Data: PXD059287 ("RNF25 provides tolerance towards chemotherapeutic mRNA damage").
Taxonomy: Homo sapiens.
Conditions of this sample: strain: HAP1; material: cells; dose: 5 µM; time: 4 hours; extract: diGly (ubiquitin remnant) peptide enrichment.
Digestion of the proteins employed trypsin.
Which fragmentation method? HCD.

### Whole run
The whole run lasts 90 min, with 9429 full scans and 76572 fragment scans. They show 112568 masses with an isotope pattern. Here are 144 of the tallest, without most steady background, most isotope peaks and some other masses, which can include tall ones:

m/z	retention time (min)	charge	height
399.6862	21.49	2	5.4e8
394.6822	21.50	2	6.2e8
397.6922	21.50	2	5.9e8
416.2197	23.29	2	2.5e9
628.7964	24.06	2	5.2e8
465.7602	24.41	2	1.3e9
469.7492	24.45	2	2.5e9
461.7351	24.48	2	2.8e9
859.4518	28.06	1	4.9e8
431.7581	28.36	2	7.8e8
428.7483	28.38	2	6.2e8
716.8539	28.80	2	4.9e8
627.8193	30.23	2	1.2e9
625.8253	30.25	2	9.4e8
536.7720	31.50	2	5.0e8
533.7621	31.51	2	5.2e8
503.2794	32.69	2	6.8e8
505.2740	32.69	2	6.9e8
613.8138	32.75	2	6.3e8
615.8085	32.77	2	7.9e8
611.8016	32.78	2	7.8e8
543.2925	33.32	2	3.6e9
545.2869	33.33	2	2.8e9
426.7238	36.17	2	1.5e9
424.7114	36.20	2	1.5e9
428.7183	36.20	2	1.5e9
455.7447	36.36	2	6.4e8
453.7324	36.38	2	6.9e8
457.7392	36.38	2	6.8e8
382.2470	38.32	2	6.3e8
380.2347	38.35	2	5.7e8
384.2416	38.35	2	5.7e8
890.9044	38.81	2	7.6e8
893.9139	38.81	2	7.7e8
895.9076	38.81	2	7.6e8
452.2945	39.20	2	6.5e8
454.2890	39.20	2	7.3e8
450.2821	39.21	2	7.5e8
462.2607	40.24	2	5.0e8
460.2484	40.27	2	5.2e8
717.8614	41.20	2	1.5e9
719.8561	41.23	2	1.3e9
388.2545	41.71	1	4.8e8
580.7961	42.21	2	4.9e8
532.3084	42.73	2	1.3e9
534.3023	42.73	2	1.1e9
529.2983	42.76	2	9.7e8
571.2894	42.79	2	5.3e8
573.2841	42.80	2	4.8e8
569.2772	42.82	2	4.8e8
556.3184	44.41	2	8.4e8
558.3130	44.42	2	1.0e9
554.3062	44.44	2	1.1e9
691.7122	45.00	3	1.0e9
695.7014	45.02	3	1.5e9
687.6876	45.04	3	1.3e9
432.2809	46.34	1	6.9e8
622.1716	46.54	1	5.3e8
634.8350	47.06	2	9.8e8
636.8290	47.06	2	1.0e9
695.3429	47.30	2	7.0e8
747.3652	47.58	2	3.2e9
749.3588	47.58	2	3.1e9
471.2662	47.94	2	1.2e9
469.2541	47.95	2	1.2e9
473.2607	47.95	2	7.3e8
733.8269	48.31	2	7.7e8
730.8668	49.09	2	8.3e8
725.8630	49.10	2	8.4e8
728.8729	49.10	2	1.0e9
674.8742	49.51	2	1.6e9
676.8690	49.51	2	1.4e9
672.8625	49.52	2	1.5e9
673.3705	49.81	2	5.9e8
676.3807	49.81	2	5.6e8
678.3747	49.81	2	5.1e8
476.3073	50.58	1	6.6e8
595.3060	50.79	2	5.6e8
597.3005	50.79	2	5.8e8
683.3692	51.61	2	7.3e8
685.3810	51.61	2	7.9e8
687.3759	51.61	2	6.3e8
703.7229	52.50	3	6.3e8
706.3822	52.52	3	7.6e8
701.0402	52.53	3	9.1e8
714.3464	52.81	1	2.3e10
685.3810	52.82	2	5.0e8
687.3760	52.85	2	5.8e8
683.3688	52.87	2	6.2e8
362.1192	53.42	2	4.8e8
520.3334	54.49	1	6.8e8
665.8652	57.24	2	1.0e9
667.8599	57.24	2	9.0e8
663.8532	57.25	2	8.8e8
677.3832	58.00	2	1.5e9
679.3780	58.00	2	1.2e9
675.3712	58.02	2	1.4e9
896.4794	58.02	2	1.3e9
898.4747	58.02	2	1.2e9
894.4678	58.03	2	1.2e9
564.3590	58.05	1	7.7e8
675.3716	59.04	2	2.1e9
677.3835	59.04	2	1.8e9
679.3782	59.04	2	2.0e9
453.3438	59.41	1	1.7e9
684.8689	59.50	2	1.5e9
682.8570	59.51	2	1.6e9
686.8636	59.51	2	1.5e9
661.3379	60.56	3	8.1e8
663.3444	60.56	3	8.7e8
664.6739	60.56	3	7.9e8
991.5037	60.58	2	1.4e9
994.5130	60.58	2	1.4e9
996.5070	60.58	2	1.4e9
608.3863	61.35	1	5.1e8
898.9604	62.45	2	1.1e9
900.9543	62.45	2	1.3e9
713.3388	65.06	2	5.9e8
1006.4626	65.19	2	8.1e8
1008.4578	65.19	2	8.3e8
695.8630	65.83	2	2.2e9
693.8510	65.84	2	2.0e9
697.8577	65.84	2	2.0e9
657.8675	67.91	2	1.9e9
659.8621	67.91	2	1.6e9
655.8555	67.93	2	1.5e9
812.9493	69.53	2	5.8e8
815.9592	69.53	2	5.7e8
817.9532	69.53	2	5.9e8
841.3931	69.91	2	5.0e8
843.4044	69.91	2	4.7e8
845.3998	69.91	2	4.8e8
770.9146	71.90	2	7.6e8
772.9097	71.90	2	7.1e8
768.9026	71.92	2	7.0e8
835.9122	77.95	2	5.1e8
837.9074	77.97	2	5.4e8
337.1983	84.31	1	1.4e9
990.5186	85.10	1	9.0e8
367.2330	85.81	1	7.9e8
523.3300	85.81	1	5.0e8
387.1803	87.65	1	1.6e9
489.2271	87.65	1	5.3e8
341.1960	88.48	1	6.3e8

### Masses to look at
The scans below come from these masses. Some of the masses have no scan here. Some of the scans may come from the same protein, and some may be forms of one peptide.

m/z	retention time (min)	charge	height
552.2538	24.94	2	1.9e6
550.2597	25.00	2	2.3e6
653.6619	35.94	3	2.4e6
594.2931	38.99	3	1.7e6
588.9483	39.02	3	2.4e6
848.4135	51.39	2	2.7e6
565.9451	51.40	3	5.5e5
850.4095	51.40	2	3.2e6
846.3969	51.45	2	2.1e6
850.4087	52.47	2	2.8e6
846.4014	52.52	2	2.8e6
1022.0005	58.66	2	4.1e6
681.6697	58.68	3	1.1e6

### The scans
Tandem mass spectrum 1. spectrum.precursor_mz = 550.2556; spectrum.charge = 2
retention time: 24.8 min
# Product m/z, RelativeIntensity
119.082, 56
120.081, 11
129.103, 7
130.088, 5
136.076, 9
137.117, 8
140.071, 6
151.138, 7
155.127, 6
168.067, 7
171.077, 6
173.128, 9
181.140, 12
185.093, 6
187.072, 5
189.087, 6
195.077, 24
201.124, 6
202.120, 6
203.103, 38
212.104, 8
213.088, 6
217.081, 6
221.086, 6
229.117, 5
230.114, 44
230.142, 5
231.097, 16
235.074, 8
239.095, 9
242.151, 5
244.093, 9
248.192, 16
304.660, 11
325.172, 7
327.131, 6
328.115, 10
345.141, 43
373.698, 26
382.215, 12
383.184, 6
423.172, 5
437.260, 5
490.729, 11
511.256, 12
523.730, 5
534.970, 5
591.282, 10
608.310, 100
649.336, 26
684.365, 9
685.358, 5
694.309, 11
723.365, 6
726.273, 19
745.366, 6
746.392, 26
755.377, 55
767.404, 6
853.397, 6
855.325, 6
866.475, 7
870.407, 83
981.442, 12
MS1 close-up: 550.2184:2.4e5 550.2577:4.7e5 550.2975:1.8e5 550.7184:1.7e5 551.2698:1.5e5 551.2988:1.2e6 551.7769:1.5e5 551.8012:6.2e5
Fragment matches:
181.14: y1
382.22: y3
511.26: y4
608.31: y5
304.66: y5++
755.38: y6
870.41: y7
230.11: b2
345.14: b3
591.28: y5-NH3
981.44: y8-NH3
490.73: y8-H2O++
212.10: b2-H2O
213.09: b2-NH3
327.13: b3-H2O
328.12: b3-NH3
202.12: a2
189.09: int(ES-CO)
217.08: int(ES)
244.09: int(QD)
120.08: immonium F
Best candidate: TQDFPESNR[+6.0201] [probable, 90%]

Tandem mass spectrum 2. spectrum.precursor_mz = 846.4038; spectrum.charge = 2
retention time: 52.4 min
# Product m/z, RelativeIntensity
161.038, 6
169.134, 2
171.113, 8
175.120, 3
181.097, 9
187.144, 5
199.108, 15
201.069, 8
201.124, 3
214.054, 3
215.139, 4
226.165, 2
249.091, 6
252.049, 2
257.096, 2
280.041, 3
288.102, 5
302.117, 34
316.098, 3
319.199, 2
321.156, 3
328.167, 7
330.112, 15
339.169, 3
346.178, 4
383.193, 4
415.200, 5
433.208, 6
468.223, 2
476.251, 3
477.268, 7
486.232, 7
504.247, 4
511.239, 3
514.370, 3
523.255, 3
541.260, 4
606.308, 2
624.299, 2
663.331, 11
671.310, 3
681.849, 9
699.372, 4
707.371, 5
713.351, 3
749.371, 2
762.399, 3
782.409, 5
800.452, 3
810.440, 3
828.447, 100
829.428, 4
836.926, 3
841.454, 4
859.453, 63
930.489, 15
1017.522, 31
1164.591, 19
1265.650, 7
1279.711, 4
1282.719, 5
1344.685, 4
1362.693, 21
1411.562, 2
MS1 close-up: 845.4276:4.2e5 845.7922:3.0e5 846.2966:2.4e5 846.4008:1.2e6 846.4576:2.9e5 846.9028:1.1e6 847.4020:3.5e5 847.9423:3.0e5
Fragment matches:
319.20: y3
477.27: y5
606.31: y6
663.33: y7
762.40: y8
859.45: y9
930.49: y10
1017.52: y11
1164.59: y12
1265.65: y13
1362.69: y14
681.85: y14++
330.11: b2
201.12: y2-NH3
1344.69: y14-H2O
302.12: a2
171.11: int(PT-CO)
181.10: int(PT-H2O)
199.11: int(PT)
328.17: int(PTF-H2O)
346.18: int(PTF)
383.19: int(PVGE)
433.21: int(PTFS)
504.25: int(PTFSA)
541.26: int(PVGESA)
Best candidate: TC[+125.0477]PTFSAPVGESATAK [probable, 90%]

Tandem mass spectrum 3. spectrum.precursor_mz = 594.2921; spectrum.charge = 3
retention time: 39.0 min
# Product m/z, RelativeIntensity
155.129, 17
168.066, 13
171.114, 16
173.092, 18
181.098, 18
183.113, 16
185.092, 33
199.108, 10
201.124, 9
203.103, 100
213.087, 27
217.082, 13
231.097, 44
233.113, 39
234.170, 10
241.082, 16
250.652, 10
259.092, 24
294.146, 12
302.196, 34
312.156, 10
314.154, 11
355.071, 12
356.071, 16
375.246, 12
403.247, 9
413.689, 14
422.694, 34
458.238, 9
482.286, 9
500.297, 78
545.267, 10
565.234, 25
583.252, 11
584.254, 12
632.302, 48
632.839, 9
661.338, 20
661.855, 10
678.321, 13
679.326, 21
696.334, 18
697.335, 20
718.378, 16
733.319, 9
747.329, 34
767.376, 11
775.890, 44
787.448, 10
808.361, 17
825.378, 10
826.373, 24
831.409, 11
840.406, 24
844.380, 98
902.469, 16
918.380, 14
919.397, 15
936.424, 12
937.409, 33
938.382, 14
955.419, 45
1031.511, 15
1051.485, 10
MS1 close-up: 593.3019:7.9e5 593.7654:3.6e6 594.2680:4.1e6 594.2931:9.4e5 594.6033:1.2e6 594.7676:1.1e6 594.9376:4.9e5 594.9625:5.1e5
Fragment matches:
155.13: y1
302.20: y2
403.25: y3
500.30: y4
250.65: y4++
787.45: y7
902.47: y8
1031.51: y9
632.84: y11++
718.38: y13++
775.89: y14++
840.41: y15++
231.10: b2
482.29: y4-H2O
767.38: y14-NH3++
831.41: y15-H2O++
213.09: b2-H2O
733.32: b7-NH3
203.10: a2
Best candidate: TEDNGPK[+8.0142]EDSSLPTFK[+8.0142] [confident, 99%]

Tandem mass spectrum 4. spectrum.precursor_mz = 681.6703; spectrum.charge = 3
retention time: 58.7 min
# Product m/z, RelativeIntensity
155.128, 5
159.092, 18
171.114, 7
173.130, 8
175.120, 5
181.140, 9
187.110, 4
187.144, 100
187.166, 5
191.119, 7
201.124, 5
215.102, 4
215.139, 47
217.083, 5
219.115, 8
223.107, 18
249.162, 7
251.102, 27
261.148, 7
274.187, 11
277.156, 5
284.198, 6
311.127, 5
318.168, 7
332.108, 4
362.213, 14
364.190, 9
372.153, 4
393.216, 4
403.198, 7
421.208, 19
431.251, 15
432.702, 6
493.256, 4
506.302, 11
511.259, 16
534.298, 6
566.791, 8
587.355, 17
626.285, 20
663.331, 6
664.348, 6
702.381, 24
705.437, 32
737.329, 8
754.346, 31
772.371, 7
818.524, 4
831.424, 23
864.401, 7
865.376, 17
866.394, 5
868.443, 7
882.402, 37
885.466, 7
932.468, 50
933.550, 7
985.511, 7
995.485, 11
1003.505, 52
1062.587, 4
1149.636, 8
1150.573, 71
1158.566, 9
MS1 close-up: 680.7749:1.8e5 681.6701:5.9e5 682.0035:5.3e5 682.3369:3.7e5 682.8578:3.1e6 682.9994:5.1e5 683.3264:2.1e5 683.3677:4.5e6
Fragment matches:
181.14: y1
511.26: y4
626.29: y5
754.35: y6
882.40: y7
995.49: y8
1158.57: y9
215.14: b2
772.37: b6
864.40: y7-H2O
865.38: y7-NH3
432.70: y7-H2O++
187.14: a2
372.15: int(NQE)
159.09: immonium W
Best candidate: TLWNQELYIQQDNSER[+6.0201] [confident, 99%]

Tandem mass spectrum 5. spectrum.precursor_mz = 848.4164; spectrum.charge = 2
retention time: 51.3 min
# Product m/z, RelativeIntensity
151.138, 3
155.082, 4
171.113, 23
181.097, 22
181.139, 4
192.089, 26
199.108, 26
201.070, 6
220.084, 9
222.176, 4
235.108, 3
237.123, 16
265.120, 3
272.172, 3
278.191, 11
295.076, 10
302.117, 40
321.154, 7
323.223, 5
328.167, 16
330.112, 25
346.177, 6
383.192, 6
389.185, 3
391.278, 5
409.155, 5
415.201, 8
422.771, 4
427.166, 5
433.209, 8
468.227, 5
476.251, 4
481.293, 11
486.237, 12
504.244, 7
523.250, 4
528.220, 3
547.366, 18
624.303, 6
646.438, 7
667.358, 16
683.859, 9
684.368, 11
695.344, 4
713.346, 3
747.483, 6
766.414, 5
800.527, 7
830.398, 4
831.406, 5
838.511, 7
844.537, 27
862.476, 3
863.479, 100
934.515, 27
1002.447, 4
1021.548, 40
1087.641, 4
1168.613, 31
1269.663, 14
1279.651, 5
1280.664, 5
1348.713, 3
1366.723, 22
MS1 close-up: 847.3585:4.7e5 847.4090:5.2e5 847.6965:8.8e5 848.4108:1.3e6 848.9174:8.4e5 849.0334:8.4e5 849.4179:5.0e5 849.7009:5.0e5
Against scan 2, this peptide measures about 4.03 Da heavier. The peaks in common include that scan's b2. Moved by the same mass: scan 2's y3 to 323.22, y5 to 481.29, y7 to 667.36, y9 to 863.48, y10 to 934.52.
Fragment matches:
151.14: y1
222.18: y2
323.22: y3
481.29: y5
667.36: y7
863.48: y9
934.52: y10
1021.55: y11
1168.61: y12
1269.66: y13
1366.72: y14
683.86: y14++
330.11: b2
427.17: b3
1348.71: y14-H2O
409.16: b3-H2O
302.12: a2
171.11: int(PT-CO)
181.10: int(PT-H2O)
199.11: int(PT)
235.11: int(FS)
328.17: int(PTF-H2O)
346.18: int(PTF)
383.19: int(PVGE)
433.21: int(PTFS)
504.24: int(PTFSA)
Best candidate: TC[+125.0477]PTFSAPVGESATAK[+4.0251] [probable, 90%]

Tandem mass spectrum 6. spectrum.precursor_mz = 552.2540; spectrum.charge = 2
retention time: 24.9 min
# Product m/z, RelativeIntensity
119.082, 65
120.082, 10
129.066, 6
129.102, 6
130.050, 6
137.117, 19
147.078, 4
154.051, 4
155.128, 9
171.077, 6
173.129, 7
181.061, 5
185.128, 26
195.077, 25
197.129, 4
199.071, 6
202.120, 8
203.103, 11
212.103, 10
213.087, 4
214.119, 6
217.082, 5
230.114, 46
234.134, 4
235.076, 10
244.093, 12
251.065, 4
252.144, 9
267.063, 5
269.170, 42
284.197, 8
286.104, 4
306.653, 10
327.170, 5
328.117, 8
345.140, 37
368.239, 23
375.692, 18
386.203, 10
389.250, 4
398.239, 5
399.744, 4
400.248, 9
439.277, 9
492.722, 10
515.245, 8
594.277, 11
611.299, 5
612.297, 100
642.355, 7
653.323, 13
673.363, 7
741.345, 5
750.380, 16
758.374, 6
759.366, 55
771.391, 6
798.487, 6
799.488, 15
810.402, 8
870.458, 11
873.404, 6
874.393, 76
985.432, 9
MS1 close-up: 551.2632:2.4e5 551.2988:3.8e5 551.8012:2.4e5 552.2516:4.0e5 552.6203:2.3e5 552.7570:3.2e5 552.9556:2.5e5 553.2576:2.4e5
Relative to scan 1, this peptide measures about 4.00 Da heavier. The peaks in common include scan 1's b2 and b3. Shifted by that mass, divided by the ion's charge: that scan's y3 to 386.20, y4 to 515.25, y5 to 612.30, y5++ to 306.65, y6 to 759.37.
Fragment matches:
185.13: y1
386.20: y3
515.25: y4
612.30: y5
306.65: y5++
759.37: y6
874.39: y7
230.11: b2
345.14: b3
985.43: y8-NH3
492.72: y8-H2O++
212.10: b2-H2O
213.09: b2-NH3
328.12: b3-NH3
202.12: a2
199.07: int(ES-H2O)
217.08: int(ES)
244.09: int(QD)
120.08: immonium F
Best candidate: TQDFPESNR[+10.0083] [confident, 99%]

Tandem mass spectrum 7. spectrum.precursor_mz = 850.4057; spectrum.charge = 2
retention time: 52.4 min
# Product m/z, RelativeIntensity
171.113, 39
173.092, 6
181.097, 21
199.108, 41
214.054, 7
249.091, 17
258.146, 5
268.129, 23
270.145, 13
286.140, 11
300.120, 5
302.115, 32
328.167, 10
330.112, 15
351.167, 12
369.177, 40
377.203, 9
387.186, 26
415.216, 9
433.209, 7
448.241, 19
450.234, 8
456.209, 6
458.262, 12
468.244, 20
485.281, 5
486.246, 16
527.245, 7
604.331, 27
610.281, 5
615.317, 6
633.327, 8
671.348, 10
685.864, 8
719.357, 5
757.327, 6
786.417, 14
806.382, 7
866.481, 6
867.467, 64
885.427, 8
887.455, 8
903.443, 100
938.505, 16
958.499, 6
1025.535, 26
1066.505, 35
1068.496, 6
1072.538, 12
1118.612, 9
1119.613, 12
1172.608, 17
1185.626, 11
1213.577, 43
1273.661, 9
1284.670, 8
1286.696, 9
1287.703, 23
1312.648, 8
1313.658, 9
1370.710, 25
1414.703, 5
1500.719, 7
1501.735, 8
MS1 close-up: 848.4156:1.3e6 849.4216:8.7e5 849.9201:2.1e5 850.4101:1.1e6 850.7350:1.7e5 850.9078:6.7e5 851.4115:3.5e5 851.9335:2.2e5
Relative to scan 2, the neutral mass is about 8.00 Da heavier. Recurring here: scan 2's b2. Shifted by that mass: that scan's y5 to 485.28, y7 to 671.35, y9 to 867.47, y10 to 938.51, y11 to 1025.54.
Fragment matches:
485.28: y5
671.35: y7
867.47: y9
938.51: y10
1025.54: y11
1172.61: y12
1273.66: y13
1370.71: y14
685.86: y14++
330.11: b2
377.20: y8-NH3++
1068.50: b10-H2O
302.12: a2
268.13: int(VGE-H2O)
286.14: int(VGE)
433.21: int(PTFS)
Best candidate: TC[+125.0477]PTFSAPVGESATAK[+8.0142] [probable, 90%]

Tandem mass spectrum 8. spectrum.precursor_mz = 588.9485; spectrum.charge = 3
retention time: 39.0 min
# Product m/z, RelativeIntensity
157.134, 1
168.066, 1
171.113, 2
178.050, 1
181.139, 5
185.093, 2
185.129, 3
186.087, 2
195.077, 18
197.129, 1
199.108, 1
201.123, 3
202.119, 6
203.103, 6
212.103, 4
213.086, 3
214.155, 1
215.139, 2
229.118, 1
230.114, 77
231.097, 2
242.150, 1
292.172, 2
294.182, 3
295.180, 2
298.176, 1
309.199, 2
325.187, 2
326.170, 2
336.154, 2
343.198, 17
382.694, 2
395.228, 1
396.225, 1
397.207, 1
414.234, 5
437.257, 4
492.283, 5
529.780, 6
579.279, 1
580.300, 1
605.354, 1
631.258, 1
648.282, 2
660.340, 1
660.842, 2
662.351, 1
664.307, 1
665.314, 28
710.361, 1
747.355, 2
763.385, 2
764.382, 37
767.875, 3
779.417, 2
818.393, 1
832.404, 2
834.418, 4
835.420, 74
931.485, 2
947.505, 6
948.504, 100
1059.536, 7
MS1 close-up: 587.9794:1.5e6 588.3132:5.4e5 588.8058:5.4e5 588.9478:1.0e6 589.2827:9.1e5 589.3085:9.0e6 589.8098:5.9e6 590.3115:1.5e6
Relative to scan 3, this peptide measures about 16.03 Da lighter. Recurring here: that scan's b2. Moved by the same mass, divided by the ion's charge: that scan's y13++ to 710.36, y14++ to 767.88, y15++ to 832.40.
Fragment matches:
294.18: y2
395.23: y3
492.28: y4
779.42: y7
710.36: y13++
767.88: y14++
832.40: y15++
231.10: b2
213.09: b2-H2O
203.10: a2
Best candidate: TEDNGPKEDSSLPTFK [probable, 90%]

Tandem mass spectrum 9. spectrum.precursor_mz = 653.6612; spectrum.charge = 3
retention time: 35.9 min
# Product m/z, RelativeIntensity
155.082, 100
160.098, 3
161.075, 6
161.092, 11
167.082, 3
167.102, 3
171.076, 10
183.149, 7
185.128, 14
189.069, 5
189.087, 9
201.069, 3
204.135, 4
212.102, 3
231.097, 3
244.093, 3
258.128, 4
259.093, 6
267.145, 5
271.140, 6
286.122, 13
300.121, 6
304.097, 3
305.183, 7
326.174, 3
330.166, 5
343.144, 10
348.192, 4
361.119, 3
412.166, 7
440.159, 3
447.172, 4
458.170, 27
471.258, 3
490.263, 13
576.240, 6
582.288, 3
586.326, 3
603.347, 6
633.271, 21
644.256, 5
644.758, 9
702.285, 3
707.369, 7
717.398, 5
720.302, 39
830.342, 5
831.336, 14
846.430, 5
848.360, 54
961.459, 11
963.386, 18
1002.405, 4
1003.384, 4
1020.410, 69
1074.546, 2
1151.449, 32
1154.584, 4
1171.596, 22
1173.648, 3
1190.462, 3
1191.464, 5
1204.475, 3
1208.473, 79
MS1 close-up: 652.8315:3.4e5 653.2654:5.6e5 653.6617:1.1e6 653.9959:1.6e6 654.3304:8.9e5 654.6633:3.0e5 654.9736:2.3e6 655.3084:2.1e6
Fragment matches:
204.14: y2
305.18: y3
490.26: y5
603.35: y6
846.43: y8
961.46: y9
1074.55: y10
1171.60: y11
707.37: y12++
189.09: b2
447.17: b4
586.33: y6-NH3
171.08: b2-H2O
300.12: b3-H2O
161.09: a2
Best candidate: STEEVK[+114.0429]PIDENLGQTGK [confident, 99%]

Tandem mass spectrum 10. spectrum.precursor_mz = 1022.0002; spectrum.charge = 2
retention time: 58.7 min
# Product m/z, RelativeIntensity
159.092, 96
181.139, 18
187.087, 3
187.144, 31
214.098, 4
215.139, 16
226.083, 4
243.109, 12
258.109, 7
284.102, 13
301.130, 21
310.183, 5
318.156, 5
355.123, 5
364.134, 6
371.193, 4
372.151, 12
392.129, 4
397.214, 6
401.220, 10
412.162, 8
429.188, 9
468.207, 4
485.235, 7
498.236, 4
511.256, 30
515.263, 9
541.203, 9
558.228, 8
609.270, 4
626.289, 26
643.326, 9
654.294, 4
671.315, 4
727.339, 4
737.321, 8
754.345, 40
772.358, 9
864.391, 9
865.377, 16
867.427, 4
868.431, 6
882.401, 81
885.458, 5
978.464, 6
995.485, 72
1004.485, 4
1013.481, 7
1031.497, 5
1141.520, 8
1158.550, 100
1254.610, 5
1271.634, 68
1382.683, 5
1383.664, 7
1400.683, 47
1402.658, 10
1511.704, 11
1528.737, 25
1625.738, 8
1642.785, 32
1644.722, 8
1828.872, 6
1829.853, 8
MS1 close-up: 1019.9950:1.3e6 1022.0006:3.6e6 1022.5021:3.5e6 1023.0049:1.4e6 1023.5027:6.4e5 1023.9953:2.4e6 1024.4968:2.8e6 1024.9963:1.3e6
The same neutral mass as scan 4, in a different charge state and at about the same time. Shared peaks include that scan's b6, y1, y4, y5, y6, y7, y8 and y9.
Fragment matches:
181.14: y1
310.18: y2
397.21: y3
511.26: y4
626.29: y5
754.35: y6
882.40: y7
995.49: y8
1158.55: y9
1271.63: y10
1400.68: y11
1528.74: y12
1642.79: y13
1828.87: y14
215.14: b2
401.22: b3
515.26: b4
643.33: b5
772.36: b6
885.46: b7
737.32: y6-NH3
864.39: y7-H2O
865.38: y7-NH3
978.46: y8-NH3
1141.52: y9-NH3
1254.61: y10-NH3
1382.68: y11-H2O
1383.66: y11-NH3
1511.70: y12-NH3
1625.74: y13-NH3
867.43: b7-H2O
868.43: b7-NH3
1031.50: b8-NH3
187.14: a2
1013.48: precursor-NH3++
243.11: int(NQ)
258.11: int(QE)
301.13: int(WN)
371.19: int(QEL)
372.15: int(NQE)
429.19: int(WNQ)
485.24: int(NQEL)
558.23: int(WNQE)
159.09: immonium W
Best candidate: TLWNQELYIQQDNSER[+6.0201] [confident, 99%]

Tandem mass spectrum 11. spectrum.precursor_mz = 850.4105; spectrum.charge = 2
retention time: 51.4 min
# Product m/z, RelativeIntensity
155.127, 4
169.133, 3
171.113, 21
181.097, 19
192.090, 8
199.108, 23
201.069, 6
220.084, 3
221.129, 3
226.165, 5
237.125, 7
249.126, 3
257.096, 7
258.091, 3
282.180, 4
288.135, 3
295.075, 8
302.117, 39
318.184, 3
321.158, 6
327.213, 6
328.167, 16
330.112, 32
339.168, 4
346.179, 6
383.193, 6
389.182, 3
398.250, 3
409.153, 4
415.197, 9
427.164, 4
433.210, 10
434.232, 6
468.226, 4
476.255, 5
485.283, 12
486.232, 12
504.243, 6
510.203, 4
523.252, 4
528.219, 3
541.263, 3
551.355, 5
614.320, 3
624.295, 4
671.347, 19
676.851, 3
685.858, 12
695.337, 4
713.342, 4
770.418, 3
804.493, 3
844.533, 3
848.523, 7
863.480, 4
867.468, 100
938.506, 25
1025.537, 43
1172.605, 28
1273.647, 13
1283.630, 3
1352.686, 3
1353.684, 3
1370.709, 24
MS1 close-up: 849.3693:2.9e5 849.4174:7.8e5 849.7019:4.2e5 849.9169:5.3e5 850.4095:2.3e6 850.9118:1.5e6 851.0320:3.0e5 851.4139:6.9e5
Same precursor as scan 7. Recurring here: that scan's y7, y9, y10, y11, y12, y13, y14 and y14++.
Fragment matches:
155.13: y1
226.17: y2
327.21: y3
398.25: y4
485.28: y5
614.32: y6
671.35: y7
770.42: y8
867.47: y9
938.51: y10
1025.54: y11
1172.61: y12
1273.65: y13
1370.71: y14
685.86: y14++
330.11: b2
427.16: b3
528.22: b4
1352.69: y14-H2O
1353.68: y14-NH3
676.85: y14-H2O++
409.15: b3-H2O
510.20: b4-H2O
302.12: a2
171.11: int(PT-CO)
181.10: int(PT-H2O)
199.11: int(PT)
221.13: int(TF-CO)
249.13: int(TF)
328.17: int(PTF-H2O)
346.18: int(PTF)
383.19: int(PVGE)
433.21: int(PTFS)
504.24: int(PTFSA)
541.26: int(PVGESA)
Best candidate: TC[+125.0477]PTFSAPVGESATAK[+8.0142] [probable, 90%]

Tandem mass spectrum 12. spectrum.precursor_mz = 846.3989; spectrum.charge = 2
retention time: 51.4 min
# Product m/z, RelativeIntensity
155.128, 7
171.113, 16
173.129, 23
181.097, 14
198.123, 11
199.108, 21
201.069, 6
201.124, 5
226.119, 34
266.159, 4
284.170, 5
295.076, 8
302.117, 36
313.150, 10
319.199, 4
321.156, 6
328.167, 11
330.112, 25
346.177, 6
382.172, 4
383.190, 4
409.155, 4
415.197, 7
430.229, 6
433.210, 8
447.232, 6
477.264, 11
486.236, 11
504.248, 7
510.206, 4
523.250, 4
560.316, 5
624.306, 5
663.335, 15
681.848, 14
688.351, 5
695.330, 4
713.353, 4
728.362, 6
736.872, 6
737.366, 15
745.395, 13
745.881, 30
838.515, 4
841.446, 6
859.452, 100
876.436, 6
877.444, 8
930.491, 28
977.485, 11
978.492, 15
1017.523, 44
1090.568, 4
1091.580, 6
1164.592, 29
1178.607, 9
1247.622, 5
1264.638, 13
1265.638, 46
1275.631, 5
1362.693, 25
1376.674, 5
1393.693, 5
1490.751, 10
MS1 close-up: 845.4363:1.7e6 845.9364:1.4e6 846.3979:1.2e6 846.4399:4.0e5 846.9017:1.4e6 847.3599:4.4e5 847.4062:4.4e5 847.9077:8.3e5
Same precursor as scan 2. The peaks in common include that scan's y7, y9, y10, y11, y12, y13, y14 and y14++.
Fragment matches:
319.20: y3
477.26: y5
663.34: y7
859.45: y9
430.23: y9++
930.49: y10
1017.52: y11
1164.59: y12
1265.64: y13
1362.69: y14
681.85: y14++
330.11: b2
201.12: y2-NH3
841.45: y9-H2O
1247.62: y13-H2O
409.16: b3-H2O
510.21: b4-H2O
302.12: a2
171.11: int(PT-CO)
181.10: int(PT-H2O)
199.11: int(PT)
328.17: int(PTF-H2O)
346.18: int(PTF)
433.21: int(PTFS)
504.25: int(PTFSA)
Best candidate: TC[+125.0477]PTFSAPVGESATAK [probable, 90%]

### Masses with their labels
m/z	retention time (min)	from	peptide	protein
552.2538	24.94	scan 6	TQDFPESNR[+10.0083]	FIGNL1
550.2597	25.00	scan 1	TQDFPESNR[+6.0201]	FIGNL1
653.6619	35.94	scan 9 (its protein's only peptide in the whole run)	STEEVK[+114.0429]PIDENLGQTGK	ACBD5 (rests on one peptide)
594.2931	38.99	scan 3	TEDNGPK[+8.0142]EDSSLPTFK[+8.0142]	FIGNL1
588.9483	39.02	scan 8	TEDNGPKEDSSLPTFK	FIGNL1
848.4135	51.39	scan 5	TC[+125.0477]PTFSAPVGESATAK[+4.0251]	FIGNL1
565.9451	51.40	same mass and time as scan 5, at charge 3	TC[+125.0477]PTFSAPVGESATAK[+4.0251]	FIGNL1
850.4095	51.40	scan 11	TC[+125.0477]PTFSAPVGESATAK[+8.0142]	FIGNL1
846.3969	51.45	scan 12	TC[+125.0477]PTFSAPVGESATAK	FIGNL1
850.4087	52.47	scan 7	TC[+125.0477]PTFSAPVGESATAK[+8.0142]	FIGNL1
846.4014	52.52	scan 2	TC[+125.0477]PTFSAPVGESATAK	FIGNL1
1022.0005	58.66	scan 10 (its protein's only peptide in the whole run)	TLWNQELYIQQDNSER[+6.0201]	GPKOW (rests on one peptide)
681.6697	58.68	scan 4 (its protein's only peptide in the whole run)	TLWNQELYIQQDNSER[+6.0201]	GPKOW (rests on one peptide)

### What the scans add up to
- Scans 1, 2, 3, 5, 6, 7, 8, 11 and 12: 3 peptides of Fidgetin-like protein 1 (FIGNL1, Q6PIW4). These scans cover residues 173-181, 199-214 and 281-296 of its 674 residues.